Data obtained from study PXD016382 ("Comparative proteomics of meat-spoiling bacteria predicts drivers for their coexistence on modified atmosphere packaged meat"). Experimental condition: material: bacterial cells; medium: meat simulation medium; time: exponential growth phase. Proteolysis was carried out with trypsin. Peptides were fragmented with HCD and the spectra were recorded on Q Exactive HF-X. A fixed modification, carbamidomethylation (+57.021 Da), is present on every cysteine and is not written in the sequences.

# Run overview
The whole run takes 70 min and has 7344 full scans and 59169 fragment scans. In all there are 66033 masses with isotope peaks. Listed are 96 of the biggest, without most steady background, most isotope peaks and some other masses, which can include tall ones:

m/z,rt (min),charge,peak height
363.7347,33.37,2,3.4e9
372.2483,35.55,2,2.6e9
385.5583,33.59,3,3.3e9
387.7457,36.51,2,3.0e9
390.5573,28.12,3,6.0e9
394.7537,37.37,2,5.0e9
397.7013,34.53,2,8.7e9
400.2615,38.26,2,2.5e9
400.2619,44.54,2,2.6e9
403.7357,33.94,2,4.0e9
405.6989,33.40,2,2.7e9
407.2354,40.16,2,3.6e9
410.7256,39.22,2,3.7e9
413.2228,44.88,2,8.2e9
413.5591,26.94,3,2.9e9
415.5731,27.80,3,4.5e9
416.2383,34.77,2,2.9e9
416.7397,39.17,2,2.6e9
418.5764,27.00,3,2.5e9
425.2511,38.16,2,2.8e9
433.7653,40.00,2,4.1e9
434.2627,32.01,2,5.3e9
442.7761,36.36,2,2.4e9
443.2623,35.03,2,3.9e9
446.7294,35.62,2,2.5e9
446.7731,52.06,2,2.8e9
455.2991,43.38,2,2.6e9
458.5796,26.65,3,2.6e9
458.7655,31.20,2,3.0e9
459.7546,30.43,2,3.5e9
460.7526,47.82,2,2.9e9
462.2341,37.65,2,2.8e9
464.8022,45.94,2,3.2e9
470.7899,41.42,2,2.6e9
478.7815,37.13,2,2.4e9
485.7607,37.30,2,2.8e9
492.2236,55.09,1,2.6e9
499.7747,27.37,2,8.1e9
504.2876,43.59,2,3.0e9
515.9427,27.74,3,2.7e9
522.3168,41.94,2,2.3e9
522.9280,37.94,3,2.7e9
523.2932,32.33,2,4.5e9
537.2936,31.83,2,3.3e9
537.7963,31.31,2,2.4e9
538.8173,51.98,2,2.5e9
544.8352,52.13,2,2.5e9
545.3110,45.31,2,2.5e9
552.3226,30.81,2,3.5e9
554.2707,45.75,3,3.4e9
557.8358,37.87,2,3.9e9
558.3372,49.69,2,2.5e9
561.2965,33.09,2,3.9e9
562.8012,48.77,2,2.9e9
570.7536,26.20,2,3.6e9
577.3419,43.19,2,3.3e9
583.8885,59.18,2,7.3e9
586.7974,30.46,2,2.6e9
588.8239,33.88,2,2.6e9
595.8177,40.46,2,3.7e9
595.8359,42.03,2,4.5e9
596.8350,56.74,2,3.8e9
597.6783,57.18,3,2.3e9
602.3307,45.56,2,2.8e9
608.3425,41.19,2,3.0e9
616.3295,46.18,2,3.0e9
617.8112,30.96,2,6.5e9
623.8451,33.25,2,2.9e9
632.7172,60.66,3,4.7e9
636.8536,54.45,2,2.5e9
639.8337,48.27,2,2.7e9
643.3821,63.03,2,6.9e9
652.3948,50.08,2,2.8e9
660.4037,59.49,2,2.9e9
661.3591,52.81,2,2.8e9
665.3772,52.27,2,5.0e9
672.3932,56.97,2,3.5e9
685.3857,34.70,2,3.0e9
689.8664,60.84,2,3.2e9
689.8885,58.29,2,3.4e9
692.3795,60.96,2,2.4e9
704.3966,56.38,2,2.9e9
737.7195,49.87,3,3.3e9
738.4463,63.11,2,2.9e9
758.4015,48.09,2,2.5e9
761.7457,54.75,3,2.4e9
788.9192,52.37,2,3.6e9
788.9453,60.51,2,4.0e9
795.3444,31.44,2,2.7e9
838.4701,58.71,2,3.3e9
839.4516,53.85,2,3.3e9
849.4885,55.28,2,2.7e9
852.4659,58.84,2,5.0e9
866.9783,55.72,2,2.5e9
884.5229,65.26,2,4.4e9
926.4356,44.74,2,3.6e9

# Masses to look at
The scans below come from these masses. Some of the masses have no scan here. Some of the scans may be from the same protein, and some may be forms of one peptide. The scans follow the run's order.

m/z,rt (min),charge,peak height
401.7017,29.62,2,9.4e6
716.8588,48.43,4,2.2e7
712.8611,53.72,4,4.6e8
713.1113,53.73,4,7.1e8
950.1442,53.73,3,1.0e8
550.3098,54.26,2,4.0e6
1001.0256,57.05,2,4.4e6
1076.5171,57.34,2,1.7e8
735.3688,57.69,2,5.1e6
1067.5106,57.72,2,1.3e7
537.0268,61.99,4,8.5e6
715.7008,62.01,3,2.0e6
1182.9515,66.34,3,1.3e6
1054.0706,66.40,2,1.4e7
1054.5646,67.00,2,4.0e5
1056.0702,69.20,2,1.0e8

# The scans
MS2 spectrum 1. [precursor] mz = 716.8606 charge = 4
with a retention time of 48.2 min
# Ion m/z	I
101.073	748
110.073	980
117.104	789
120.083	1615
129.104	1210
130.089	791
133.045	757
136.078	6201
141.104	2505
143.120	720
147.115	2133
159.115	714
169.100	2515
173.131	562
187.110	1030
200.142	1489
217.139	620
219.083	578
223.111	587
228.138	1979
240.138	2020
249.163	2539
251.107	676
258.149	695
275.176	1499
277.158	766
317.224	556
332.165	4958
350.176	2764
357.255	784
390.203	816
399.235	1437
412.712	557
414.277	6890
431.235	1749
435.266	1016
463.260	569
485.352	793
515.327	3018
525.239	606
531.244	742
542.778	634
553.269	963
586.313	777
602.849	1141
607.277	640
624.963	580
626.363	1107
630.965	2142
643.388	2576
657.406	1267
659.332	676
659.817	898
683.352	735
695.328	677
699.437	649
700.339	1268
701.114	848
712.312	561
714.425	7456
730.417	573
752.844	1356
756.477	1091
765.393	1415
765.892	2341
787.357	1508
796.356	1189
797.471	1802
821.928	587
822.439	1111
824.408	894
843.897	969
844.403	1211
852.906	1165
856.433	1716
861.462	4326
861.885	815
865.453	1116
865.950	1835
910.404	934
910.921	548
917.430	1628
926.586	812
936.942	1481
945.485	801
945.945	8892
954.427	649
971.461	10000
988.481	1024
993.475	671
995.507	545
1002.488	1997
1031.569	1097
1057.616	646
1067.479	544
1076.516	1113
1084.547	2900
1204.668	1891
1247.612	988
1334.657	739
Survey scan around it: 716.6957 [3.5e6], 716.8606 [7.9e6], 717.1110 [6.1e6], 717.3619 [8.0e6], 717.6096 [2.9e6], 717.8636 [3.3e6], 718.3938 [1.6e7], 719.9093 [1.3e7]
Assigned peaks: 101.07 is imm. Q, 110.07 is imm. H, 120.08 is imm. F, 129.10 is y1-H2O+, 130.09 is y1-NH3+, 141.10 is a2+, 147.12 is y1+, 159.12 is y3++, 169.10 is b2+, 249.16 is y5-H2O++, 317.22 is y3+, 399.24 is y8-CH4SO++, 412.71 is b9++, 414.28 is y4+, 431.24 is y8++, 515.33 is y5+, 531.24 is b16+++, 586.31 is b7+, 626.36 is y6-NH3+, 630.97 is b19+++, 643.39 is y6+, 659.82 is b13++, 695.33 is b14++, 714.43 is y7+, 752.84 is b15++, 765.39 is y15-NH3++, 765.89 is y15-NH3++ M+1, 787.36 is b16-H2O++, 796.36 is b16++, 824.41 is b9+, 843.90 is b17-H2O++, 844.40 is b17-H2O++ M+1, 852.91 is b17++, 861.46 is y8+, 917.43 is b18++, 936.94 is b19-H2O++, 945.95 is b19++, 993.48 is b20-H2O++, 1002.49 is b20++, 1031.57 is y10+
Potential peptides: {"APFGGGVHTPEMHADSLEGLM(+15.99)AQTPGLK": "confident, 99%"}
Source protein: Alpha-ketoacid dehydrogenase subunit beta (pdhB, A0A1D2LSI4)
Probable second peptide in the scan: VSYINGVFYDQK, charge 2, m/z 716.87; its peaks: 187.11 is b2+, 275.18 is y2+, 350.18 is b3+, 390.20 is y3+, 463.26 is b4+, 553.27 is y4+, 700.34 is y5+, 856.43 is y7+

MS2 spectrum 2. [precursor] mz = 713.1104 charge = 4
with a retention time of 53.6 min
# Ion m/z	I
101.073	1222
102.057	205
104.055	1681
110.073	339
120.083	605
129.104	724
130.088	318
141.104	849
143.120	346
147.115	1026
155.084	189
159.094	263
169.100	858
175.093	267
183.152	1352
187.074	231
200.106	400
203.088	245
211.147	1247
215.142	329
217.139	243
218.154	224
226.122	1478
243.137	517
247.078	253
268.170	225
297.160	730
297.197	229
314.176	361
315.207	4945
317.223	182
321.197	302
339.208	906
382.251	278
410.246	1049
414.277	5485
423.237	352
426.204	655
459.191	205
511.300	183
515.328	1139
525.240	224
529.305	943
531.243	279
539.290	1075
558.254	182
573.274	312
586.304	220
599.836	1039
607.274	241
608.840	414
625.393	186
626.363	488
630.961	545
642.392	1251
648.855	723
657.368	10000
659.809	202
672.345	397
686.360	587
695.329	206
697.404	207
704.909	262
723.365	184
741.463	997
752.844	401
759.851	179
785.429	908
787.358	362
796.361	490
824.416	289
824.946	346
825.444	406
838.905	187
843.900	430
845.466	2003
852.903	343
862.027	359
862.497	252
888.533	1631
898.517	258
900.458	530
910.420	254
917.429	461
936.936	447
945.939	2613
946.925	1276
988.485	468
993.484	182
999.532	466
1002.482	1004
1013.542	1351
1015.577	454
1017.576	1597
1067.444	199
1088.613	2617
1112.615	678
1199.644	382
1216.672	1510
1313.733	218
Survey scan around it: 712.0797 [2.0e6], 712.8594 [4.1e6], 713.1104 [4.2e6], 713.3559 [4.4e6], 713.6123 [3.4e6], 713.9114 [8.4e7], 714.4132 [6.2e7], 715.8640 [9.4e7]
Assigned peaks: 101.07 is imm. Q, 102.06 is imm. E, 104.06 is imm. M, 110.07 is imm. H, 120.08 is imm. F, 129.10 is y1-H2O+, 130.09 is y1-NH3+, 141.10 is a2+, 147.12 is y1+, 169.10 is b2+, 268.17 is int(PGL), 317.22 is y3+, 414.28 is y4+, 423.24 is y8++, 515.33 is y5+, 531.24 is b16+++, 586.30 is b7+, 626.36 is y6-NH3+, 630.96 is b19+++, 659.81 is b13++, 695.33 is b14++, 697.40 is y7-NH3+, 723.37 is b8+, 752.84 is b15++, 787.36 is b16-H2O++, 796.36 is b16++, 824.42 is b9+, 843.90 is b17-H2O++, 845.47 is y8+, 852.90 is b17++, 917.43 is b18++, 936.94 is b19-H2O++, 945.94 is b19++, 993.48 is b20-H2O++, 1002.48 is b20++, 1015.58 is y10+
Potential peptides: {"APFGGGVHTPEMHADSLEGLMAQTPGLK via the M+1 peak": "confident, 99%"}
Source protein: Alpha-ketoacid dehydrogenase subunit beta (pdhB, A0A1D2LSI4)

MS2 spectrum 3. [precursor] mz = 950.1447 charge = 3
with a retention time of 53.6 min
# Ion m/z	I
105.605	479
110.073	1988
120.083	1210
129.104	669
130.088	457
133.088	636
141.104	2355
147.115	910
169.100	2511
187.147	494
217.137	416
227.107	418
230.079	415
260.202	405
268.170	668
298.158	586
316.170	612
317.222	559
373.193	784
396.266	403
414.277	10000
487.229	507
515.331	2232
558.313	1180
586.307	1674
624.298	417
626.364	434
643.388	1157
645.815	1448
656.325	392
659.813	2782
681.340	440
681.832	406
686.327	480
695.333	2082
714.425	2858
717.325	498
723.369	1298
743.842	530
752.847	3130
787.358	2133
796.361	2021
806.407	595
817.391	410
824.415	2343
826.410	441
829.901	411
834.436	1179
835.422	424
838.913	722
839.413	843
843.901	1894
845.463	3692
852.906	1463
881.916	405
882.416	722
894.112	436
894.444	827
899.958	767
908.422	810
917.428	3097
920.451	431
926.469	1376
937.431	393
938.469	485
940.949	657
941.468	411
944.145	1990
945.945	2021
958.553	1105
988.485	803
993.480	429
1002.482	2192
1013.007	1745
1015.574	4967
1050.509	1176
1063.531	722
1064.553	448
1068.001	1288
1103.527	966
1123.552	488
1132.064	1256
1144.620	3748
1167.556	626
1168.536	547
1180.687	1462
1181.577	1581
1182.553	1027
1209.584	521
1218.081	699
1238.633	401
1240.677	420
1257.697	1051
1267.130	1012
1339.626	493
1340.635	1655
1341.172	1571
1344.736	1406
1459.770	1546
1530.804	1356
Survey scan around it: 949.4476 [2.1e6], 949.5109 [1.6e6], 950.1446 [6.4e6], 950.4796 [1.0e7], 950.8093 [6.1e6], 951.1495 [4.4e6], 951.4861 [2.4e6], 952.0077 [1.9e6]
Relative to scan 1, the neutral mass is about 16.00 Da lighter. Shared peaks include that scan's b19++, b20++, y1+, y3+, y4+, y5+, y6+ and y7+. Moved by the same mass: scan 1's y8+ to 845.46, y10+ to 1015.57.
Assigned peaks: 110.07 is imm. H, 120.08 is imm. F, 129.10 is y1-H2O+, 130.09 is y1-NH3+, 141.10 is a2+, 147.12 is y1+, 169.10 is b2+, 227.11 is int(PE), 260.20 is y2+, 268.17 is int(PGL), 298.16 is b3-H2O+, 316.17 is b3+, 317.22 is y3+, 373.19 is b4+, 396.27 is y4-H2O+, 414.28 is y4+, 515.33 is y5+, 558.31 is a7+, 586.31 is b7+, 626.36 is y6-NH3+, 643.39 is y6+, 659.81 is b13++, 686.33 is b14-H2O++, 695.33 is b14++, 714.43 is y7+, 723.37 is b8+, 743.84 is b15-H2O++, 752.85 is b15++, 787.36 is b16-H2O++, 796.36 is b16++, 806.41 is b9-H2O+, 824.42 is b9+, 834.44 is y16++, 843.90 is b17-H2O++, 845.46 is y8+, 852.91 is b17++, 894.11 is y26+++, 894.44 is y26+++ M+1, 899.96 is y17++, 908.42 is b18-H2O++, 917.43 is b18++, 926.47 is y27+++, 944.15 is p-H2O+++, 945.95 is b19++, 958.55 is y9+, 993.48 is b20-H2O++, 1002.48 is b20++, 1013.01 is y19++, 1015.57 is y10+, 1050.51 is b11+, 1063.53 is y20++, 1068.00 is b21++, 1103.53 is b22++, 1123.55 is y21-NH3++, 1132.06 is y21++, 1144.62 is y11+, 1167.56 is b23++, 1218.08 is b24++, 1240.68 is y12-NH3+, 1257.70 is y12+, 1267.13 is y25++, 1344.74 is y13+, 1459.77 is y14+, 1530.80 is y15+
Potential peptides: {"APFGGGVHTPEMHADSLEGLMAQTPGLK": "confident, 99%"}
Source protein: Alpha-ketoacid dehydrogenase subunit beta (pdhB, A0A1D2LSI4)

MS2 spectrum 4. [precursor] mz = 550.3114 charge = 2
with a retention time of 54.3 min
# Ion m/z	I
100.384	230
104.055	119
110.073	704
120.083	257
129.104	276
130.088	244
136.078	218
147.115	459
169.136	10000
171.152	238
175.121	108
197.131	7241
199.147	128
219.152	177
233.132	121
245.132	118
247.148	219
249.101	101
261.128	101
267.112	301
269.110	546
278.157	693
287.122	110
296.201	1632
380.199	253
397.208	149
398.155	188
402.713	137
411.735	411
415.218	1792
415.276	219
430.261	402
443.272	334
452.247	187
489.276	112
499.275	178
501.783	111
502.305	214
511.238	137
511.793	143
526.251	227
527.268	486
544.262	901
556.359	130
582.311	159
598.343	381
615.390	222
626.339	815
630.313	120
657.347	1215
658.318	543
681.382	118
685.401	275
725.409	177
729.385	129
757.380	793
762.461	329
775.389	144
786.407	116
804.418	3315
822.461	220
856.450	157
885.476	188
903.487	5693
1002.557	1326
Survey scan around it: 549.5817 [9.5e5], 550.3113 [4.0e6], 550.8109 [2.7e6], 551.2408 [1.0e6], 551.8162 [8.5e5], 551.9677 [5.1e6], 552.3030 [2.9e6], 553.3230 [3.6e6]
Assigned peaks: 104.06 is imm. M, 110.07 is imm. H, 120.08 is imm. F, 129.10 is y1-H2O+, 130.09 is y1-NH3+, 147.12 is y1+, 169.14 is a2+, 171.15 is int(VV-CO), 197.13 is b2+, 199.15 is int(VV), 219.15 is int(VF-CO), 247.15 is int(VF), 249.10 is int(EH-H2O), 261.13 is y2-NH3+, 267.11 is int(EH), 269.11 is int(HM), 278.16 is y2+, 296.20 is b3+, 380.20 is int(LEH), 397.21 is y3-H2O+, 398.16 is int(EHM), 402.71 is y6++, 411.74 is b7++, 415.22 is y3+, 415.28 is a4+, 443.27 is b4+, 452.25 is y7++, 489.28 is int(VFLE), 501.78 is y8++, 511.24 is int(LEHM), 526.25 is y4-H2O+, 527.27 is int(FLEH), 544.26 is y4+, 556.36 is b5+, 657.35 is y5+, 685.40 is b6+, 786.41 is y6-H2O+, 804.42 is y6+, 822.46 is b7+, 885.48 is y7-H2O+, 903.49 is y7+, 1002.56 is y8+
Potential peptides: {"PVVFLEHMK": "confident, 99%"}
Source protein: Alpha-ketoacid dehydrogenase subunit beta (pdhB, A0A1D2LSI4)

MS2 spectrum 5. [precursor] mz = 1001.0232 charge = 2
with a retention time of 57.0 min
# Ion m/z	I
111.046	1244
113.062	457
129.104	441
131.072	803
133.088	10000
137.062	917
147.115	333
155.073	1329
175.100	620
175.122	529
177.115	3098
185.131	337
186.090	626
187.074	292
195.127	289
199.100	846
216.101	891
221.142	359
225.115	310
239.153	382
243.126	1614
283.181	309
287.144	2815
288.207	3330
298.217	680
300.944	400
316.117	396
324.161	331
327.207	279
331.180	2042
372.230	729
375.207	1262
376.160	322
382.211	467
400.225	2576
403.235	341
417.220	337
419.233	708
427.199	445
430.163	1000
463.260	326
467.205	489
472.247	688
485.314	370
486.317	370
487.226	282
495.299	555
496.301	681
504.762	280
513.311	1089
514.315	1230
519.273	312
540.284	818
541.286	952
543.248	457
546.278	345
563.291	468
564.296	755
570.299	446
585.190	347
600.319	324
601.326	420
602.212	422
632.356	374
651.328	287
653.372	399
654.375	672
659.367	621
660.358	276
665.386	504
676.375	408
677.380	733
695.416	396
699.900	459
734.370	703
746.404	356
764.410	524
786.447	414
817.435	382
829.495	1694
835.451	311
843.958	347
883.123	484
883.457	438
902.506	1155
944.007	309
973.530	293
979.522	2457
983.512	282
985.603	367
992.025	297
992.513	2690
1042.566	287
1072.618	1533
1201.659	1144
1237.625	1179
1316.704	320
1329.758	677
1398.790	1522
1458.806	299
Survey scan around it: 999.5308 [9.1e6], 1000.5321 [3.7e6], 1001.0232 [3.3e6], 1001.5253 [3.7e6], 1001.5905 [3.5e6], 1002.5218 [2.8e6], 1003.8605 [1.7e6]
Assigned peaks: 175.12 is y1+, 186.09 is b2+, 288.21 is y2+, 403.24 is y3+, 430.16 is b4+, 543.25 is b5+, 601.33 is y11++, 665.39 is y12++, 734.37 is b14-H2O++, 786.45 is y14++, 835.45 is y15-NH3++, 843.96 is y15++, 902.51 is y8+, 944.01 is y17++, 992.03 is p-H2O++, 992.51 is p-NH3++, 1072.62 is y10+, 1201.66 is y11+, 1329.76 is y12+, 1458.81 is y13+
Potential peptides: {"(+43.01)-AAEDLEKEGISAEVIDLR": "fairly confident, 85%"}
Source protein: Alpha-ketoacid dehydrogenase subunit beta (pdhB, A0A1D2LSI4)

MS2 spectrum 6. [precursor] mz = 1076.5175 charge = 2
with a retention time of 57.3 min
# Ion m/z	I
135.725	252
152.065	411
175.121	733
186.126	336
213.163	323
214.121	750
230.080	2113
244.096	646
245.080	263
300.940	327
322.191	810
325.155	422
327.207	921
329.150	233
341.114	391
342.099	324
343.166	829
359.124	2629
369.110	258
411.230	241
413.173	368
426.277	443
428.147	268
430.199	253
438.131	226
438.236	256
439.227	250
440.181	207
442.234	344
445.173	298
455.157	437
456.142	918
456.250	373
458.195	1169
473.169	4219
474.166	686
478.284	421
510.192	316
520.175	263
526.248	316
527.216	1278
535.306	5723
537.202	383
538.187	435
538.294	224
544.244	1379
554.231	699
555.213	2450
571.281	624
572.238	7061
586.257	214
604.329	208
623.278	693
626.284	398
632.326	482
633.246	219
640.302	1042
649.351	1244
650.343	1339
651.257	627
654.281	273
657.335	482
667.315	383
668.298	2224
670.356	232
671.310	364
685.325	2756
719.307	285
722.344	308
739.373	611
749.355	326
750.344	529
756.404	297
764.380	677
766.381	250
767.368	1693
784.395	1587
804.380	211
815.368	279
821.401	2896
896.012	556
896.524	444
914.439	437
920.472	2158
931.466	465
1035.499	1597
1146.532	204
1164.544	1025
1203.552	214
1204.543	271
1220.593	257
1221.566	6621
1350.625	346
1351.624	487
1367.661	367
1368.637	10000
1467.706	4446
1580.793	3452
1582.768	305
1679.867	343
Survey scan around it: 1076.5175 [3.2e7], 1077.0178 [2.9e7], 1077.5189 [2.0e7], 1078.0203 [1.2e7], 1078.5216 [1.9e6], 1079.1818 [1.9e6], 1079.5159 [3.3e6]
Assigned peaks: 175.12 is y1+, 186.13 is int(NV-CO), 213.16 is int(VL), 214.12 is int(NV), 230.08 is b2+, 244.10 is int(EN), 245.08 is int(DE), 322.19 is y2+, 325.16 is int(ENV-H2O), 327.21 is int(NVL), 329.15 is int(N(+0.98)GGV), 341.11 is b3-H2O+, 342.10 is b3-NH3+, 343.17 is int(ENV), 359.12 is b3+, 426.28 is int(NVLV), 445.17 is a4+, 455.16 is b4-H2O+, 456.14 is b4-NH3+, 456.25 is int(ENVL), 458.20 is int(DENV), 473.17 is b4+, 478.28 is y4+, 535.31 is y5+, 544.24 is a5+, 554.23 is b5-H2O+, 555.21 is b5-NH3+, 572.24 is b5+, 667.32 is b6-H2O+, 668.30 is b6-NH3+, 685.33 is b6+, 756.40 is a7+, 764.38 is y7+, 766.38 is b7-H2O+, 767.37 is b7-NH3+, 784.40 is b7+, 804.38 is y8-NH3+, 821.40 is y8+, 914.44 is b8-NH3+, 920.47 is y9+, 931.47 is b8+, 1035.50 is y10+, 1146.53 is y11-H2O+, 1164.54 is y11+, 1203.55 is y12-H2O+, 1204.54 is y12-NH3+, 1221.57 is y12+, 1350.63 is y13-H2O+, 1351.62 is y13-H2O+ M+1, 1368.64 is y13+, 1467.71 is y14+, 1580.79 is y15+, 1679.87 is y16+
Potential peptides: {"NDENVLVFGEDVGNN(+0.98)GGVFR": "tentative, 50%", "NDENVLVFGEDVGN(+0.98)NGGVFR": "tentative, 45%"}
Localization is not certain.
Source protein: Alpha-ketoacid dehydrogenase subunit beta (pdhB, A0A1D2LSI4)

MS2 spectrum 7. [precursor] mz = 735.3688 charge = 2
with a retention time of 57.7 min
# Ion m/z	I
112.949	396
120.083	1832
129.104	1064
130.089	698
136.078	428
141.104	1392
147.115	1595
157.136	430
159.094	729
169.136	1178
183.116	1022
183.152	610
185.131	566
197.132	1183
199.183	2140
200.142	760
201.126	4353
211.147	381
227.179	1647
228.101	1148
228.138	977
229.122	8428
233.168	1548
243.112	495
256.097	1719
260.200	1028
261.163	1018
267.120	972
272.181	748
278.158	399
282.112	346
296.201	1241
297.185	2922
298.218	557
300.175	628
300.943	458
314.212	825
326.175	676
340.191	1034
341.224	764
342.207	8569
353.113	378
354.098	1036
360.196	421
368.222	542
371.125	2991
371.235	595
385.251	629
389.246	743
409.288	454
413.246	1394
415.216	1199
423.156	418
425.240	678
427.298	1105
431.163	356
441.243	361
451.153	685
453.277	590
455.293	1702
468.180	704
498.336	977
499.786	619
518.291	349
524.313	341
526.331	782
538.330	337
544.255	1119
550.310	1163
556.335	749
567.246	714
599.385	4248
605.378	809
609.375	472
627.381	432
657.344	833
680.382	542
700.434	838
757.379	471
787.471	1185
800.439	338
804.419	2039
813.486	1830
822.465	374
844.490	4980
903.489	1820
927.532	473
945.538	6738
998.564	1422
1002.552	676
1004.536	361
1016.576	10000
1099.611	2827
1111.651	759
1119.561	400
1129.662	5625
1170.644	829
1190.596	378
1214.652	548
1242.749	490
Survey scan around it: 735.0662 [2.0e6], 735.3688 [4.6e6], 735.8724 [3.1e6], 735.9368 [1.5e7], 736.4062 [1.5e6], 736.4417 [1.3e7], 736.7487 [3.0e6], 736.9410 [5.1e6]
Assigned peaks: 120.08 is imm. F, 129.10 is y1-H2O+, 130.09 is y1-NH3+, 147.12 is y1+, 228.10 is a2+, 256.10 is b2+, 278.16 is y2+, 353.11 is b3-H2O+, 354.10 is b3-NH3+, 371.13 is b3+, 415.22 is y3+, 451.15 is b4-NH3+, 468.18 is b4+, 550.31 is y9++, 567.25 is b5+, 657.34 is y5+, 804.42 is y6+, 903.49 is y7+, 1002.55 is y8+, 1099.61 is y9+
Potential peptides: {"(+26.02)-DNDPVVFLEHMK": "tentative, 45%"}
Source protein: Alpha-ketoacid dehydrogenase subunit beta (pdhB, A0A1D2LSI4), if the peptide is right

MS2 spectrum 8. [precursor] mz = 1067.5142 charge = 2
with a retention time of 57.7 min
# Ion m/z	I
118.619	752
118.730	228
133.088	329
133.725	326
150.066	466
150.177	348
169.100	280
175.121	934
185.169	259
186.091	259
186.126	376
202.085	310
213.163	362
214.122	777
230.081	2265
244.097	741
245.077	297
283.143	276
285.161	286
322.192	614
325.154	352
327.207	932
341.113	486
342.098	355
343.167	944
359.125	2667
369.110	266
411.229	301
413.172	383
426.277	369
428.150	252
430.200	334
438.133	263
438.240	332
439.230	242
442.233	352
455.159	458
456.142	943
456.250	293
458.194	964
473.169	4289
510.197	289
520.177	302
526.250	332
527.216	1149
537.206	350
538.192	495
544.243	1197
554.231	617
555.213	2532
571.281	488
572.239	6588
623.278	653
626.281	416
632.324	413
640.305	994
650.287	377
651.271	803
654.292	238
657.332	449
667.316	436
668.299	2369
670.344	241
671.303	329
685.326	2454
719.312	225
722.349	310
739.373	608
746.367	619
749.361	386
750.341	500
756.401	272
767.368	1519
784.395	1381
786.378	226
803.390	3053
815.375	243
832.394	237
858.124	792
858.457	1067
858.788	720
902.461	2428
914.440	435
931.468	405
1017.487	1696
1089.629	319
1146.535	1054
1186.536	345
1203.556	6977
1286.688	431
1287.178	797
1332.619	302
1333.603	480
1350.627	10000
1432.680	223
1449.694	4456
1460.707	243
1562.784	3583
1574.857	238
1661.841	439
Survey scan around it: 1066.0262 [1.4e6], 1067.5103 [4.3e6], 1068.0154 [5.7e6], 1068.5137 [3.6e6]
Assigned peaks: 175.12 is y1+, 185.17 is int(VL-CO), 186.13 is int(NV-CO), 202.09 is a2+, 213.16 is int(VL), 214.12 is int(NV), 230.08 is b2+, 244.10 is int(EN), 322.19 is y2+, 325.15 is int(ENV-H2O), 327.21 is int(NVL), 341.11 is b3-H2O+, 342.10 is b3-NH3+, 343.17 is int(ENV), 359.13 is b3+, 426.28 is int(NVLV), 455.16 is b4-H2O+, 456.14 is b4-NH3+, 456.25 is int(ENVL), 458.19 is int(DENV), 473.17 is b4+, 544.24 is a5+, 554.23 is b5-H2O+, 555.21 is b5-NH3+, 572.24 is b5+, 632.32 is y6+, 657.33 is a6+, 667.32 is b6-H2O+, 668.30 is b6-NH3+, 685.33 is b6+, 746.37 is y7+, 756.40 is a7+, 767.37 is b7-NH3+, 784.40 is b7+, 803.39 is y8+, 902.46 is y9+, 914.44 is b8-NH3+, 931.47 is b8+, 1017.49 is y10+, 1146.54 is y11+, 1186.54 is y12-NH3+, 1203.56 is y12+, 1332.62 is y13-H2O+, 1333.60 is y13-NH3+, 1350.63 is y13+, 1432.68 is y14-NH3+, 1449.69 is y14+, 1562.78 is y15+, 1661.84 is y16+
Potential peptides: {"NDENVLVFGEDVGNN(-17.03)GGVFR": "tentative, 60%", "NDENVLVFGEDVGN(-17.03)NGGVFR": "doubtful, 10%"}
Localization is not certain.
Source protein: Alpha-ketoacid dehydrogenase subunit beta (pdhB, A0A1D2LSI4), if the peptide is right

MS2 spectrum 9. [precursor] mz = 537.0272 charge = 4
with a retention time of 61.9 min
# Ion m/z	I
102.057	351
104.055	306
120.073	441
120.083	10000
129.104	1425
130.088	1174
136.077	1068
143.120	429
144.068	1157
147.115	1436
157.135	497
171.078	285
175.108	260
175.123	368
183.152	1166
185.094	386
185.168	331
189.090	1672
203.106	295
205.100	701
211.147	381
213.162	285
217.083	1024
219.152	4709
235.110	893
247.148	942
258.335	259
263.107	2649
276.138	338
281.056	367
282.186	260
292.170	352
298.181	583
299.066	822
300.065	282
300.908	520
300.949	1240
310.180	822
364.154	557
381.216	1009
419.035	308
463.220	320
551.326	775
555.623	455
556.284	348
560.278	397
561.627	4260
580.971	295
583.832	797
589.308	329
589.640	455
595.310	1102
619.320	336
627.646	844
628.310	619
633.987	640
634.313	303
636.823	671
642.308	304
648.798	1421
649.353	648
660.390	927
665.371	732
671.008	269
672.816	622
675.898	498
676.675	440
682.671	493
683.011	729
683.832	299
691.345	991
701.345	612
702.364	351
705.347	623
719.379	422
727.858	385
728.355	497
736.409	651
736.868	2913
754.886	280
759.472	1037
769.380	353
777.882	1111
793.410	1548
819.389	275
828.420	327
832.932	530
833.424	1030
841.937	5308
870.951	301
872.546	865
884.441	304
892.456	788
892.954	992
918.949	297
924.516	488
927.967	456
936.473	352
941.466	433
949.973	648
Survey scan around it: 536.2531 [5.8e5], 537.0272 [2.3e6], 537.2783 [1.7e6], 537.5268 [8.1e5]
Assigned peaks: 120.08 is imm. F, 129.10 is y1-H2O+, 130.09 is y1-NH3+, 136.08 is imm. Y, 147.12 is y1+, 183.15 is int(PL-CO), 189.09 is int(DT-CO), 211.15 is int(PL), 217.08 is int(DT), 219.15 is a2+, 235.11 is int(AY), 247.15 is b2+, 263.11 is int(FD), 282.19 is int(PLA), 292.17 is y2-H2O+, 310.18 is y2+, 364.15 is int(FDT), 381.22 is y3+, 463.22 is b4+, 551.33 is y5+, 560.28 is b5+, 665.37 is y6+, 701.35 is y14++, 719.38 is y7-NH3+, 727.86 is y15-H2O++, 728.36 is y15-NH3++, 736.41 is y7+, 736.87 is y15++, 793.41 is y16++, 832.93 is y17-H2O++, 833.42 is y17-NH3++, 841.94 is y17++, 892.46 is y18++, 892.95 is y18++ M+1, 941.47 is y19-NH3++, 949.97 is y19++
Potential peptides: {"VFDTPLAESAIGGLANGLAYK, carrying a calcium ion in place of two protons (+37.947 Da) at an undetermined site": "fairly confident, 90%"}
Source protein: Alpha-ketoacid dehydrogenase subunit beta (pdhB, A0A1D2LSI4)

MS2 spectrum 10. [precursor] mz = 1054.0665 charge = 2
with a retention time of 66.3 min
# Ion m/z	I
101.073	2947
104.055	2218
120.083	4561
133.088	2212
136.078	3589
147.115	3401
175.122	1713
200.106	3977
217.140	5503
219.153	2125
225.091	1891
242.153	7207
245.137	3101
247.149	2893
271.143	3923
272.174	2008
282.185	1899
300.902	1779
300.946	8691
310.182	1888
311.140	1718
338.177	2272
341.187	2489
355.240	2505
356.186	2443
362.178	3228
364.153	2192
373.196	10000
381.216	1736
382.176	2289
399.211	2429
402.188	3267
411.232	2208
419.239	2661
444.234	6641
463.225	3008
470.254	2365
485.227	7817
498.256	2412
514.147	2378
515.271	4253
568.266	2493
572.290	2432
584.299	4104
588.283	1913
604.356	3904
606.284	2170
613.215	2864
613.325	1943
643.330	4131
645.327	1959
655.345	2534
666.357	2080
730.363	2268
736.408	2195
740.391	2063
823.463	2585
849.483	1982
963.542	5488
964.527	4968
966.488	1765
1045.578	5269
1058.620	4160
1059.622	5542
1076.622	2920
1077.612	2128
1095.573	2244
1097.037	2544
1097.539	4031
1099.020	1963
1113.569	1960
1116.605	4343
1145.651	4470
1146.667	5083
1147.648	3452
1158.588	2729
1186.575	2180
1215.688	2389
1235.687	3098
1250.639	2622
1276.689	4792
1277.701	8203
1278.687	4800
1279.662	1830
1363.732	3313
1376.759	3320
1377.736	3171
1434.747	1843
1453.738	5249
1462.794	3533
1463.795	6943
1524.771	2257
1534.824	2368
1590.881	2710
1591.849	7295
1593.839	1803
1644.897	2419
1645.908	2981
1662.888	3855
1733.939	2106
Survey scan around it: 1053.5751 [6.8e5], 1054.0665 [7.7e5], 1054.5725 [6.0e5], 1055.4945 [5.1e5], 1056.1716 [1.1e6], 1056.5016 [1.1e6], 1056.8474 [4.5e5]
Compared with scan 9, the neutral mass is about 37.96 Da lighter. Recurring here: that scan's b2+, b4+, y1+, y2+, y3+ and y7+.
Assigned peaks: 120.08 is imm. F, 136.08 is imm. Y, 147.12 is y1+, 219.15 is a2+, 247.15 is b2+, 310.18 is y2+, 362.18 is b3+, 381.22 is y3+, 463.23 is b4+, 655.35 is b6-H2O+, 736.41 is y7+, 849.48 is y8+, 963.54 is y10+, 1076.62 is y11+, 1147.65 is y12+, 1363.73 is y14+, 1434.75 is y15+, 1644.90 is y17+, 1645.91 is y17+ M+1
Potential peptides: {"VFDTPLAESAIGGLANGLAYK": "fairly confident, 90%"}
Source protein: Alpha-ketoacid dehydrogenase subunit beta (pdhB, A0A1D2LSI4)
Probable second peptide in the scan: MIQAAGASVMSPLLMNVMLK, charge 2, m/z 1053.07; its peaks: 245.14 is b2+, 373.20 is b3+, 444.23 is b4+, 515.27 is b5+, 572.29 is b6+, 604.36 is y5+, 643.33 is b7+, 730.36 is b8+, 1058.62 is y9+, 1145.65 is y10+, 1276.69 is y11+, 1462.79 is y13+

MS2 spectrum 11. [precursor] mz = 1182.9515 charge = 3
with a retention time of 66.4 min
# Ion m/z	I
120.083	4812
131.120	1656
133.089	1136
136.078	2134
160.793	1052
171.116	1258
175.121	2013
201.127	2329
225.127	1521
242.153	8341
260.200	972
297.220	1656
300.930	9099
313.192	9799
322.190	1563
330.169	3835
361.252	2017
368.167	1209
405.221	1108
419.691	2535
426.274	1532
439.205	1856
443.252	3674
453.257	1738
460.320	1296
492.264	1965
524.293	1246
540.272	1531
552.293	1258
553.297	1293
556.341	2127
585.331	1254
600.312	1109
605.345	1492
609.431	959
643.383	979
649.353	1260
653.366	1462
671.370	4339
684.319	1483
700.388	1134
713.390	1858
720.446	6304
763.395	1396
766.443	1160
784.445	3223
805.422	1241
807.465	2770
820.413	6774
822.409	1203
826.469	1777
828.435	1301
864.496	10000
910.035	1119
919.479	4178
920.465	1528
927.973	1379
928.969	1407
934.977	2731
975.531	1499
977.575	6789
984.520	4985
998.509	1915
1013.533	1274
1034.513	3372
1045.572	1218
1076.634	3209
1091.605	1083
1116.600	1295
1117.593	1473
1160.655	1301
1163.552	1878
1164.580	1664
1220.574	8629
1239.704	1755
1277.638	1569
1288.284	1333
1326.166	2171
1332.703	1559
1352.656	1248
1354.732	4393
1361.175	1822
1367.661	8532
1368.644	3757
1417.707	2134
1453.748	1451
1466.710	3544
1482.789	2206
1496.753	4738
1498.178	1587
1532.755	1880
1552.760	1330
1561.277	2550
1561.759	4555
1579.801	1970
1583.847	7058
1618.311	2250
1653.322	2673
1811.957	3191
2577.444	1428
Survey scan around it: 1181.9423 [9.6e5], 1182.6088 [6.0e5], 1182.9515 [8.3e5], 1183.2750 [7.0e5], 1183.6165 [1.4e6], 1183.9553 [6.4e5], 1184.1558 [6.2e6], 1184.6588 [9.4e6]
Assigned peaks: 120.08 is imm. F, 175.12 is y1+, 225.13 is b2-NH3+, 242.15 is b2+, 313.19 is b3+, 322.19 is y2+, 330.17 is int(ITD), 426.27 is b4+, 649.35 is y6+, 684.32 is y13++, 713.39 is b7+, 763.40 is y7+, 820.41 is y8+, 826.47 is b8+, 919.48 is y9+, 934.98 is b17++, 984.52 is b18++, 1034.51 is y10+, 1163.55 is y11+, 1220.57 is y12+, 1352.66 is y25-NH3++, 1361.18 is y25++, 1367.66 is y13+, 1417.71 is y26++, 1466.71 is y14+, 1552.76 is y29-NH3++, 1561.28 is y29++, 1561.76 is y15-H2O+, 1579.80 is y15+, 1653.32 is y31++
Potential peptides: {"IQAITDALATELRNDENVLVFGEDVGNNGGVFR": "confident, 99%"}
Source protein: Alpha-ketoacid dehydrogenase subunit beta (pdhB, A0A1D2LSI4)

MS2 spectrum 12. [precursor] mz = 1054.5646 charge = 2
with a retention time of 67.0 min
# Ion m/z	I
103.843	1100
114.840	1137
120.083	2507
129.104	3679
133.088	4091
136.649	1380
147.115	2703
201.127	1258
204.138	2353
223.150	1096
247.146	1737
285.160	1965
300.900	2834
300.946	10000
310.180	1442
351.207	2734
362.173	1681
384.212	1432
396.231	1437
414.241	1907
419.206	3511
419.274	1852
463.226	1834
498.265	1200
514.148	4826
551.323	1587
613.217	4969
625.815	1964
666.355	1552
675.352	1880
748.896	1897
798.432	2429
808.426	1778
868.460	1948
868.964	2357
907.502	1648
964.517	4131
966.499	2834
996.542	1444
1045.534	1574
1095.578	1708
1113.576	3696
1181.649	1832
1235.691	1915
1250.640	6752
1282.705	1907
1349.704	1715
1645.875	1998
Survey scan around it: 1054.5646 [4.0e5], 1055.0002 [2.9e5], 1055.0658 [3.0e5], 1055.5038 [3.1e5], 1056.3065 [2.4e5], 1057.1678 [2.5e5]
Against scan 10, this peptide measures about 1.00 Da heavier. The peaks in common include that scan's b2+, b3+, b4+, y1+ and y2+. Moved by the same mass: that scan's y10+ to 964.52, y17+ to 1645.88.
Assigned peaks: 120.08 is imm. F, 129.10 is y1-H2O+, 147.12 is y1+, 247.15 is b2+, 310.18 is y2+, 362.17 is b3+, 463.23 is b4+, 498.27 is int(PLAES), 551.32 is y5+, 666.36 is y6+, 907.50 is y9+, 964.52 is y10+, 1045.53 is p-H2O++, 1235.69 is y13+, 1645.88 is y17+
Potential peptides: {"VFDTPLAESAIGGLAN(+0.98)GLAYK": "fairly confident, 90%"}
Source protein: Alpha-ketoacid dehydrogenase subunit beta (pdhB, A0A1D2LSI4)

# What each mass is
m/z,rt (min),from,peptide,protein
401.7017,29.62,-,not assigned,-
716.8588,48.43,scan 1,APFGGGVHTPEMHADSLEGLM(+15.99)AQTPGLK,pdhB
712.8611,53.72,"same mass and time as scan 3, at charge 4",APFGGGVHTPEMHADSLEGLMAQTPGLK,pdhB
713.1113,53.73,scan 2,APFGGGVHTPEMHADSLEGLMAQTPGLK via the M+1 peak,pdhB
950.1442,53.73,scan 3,APFGGGVHTPEMHADSLEGLMAQTPGLK,pdhB
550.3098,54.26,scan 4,PVVFLEHMK,pdhB
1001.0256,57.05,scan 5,(+43.01)-AAEDLEKEGISAEVIDLR,pdhB
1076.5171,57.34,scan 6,NDENVLVFGEDVGNN(+0.98)GGVFR (site uncertain),pdhB
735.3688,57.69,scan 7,(+26.02)-DNDPVVFLEHMK (only a guess),"pdhB, if the peptide is right"
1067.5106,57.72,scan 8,NDENVLVFGEDVGNN(-17.03)GGVFR (uncertain),"pdhB, if the peptide is right"
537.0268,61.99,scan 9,VFDTPLAESAIGGLANGLAYK with a calcium ion in place of two protons (+37.947 Da) (unlocalised),pdhB
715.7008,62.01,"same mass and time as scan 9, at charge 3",VFDTPLAESAIGGLANGLAYK with a calcium ion in place of two protons (+37.947 Da) (unlocalised),pdhB
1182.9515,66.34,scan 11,IQAITDALATELRNDENVLVFGEDVGNNGGVFR,pdhB
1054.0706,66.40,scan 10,VFDTPLAESAIGGLANGLAYK,pdhB
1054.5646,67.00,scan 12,VFDTPLAESAIGGLAN(+0.98)GLAYK,pdhB
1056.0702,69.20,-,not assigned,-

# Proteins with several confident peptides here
- Scans 1, 2, 3, 4, 5, 6, 9, 10, 11 and 12: 6 peptides of Alpha-ketoacid dehydrogenase subunit beta (pdhB, A0A1D2LSI4). These scans cover residues 7-39, 53-73, 117-144, 167-175 and 220-237 of its 325 residues. Scans 7 and 8 may belong here too.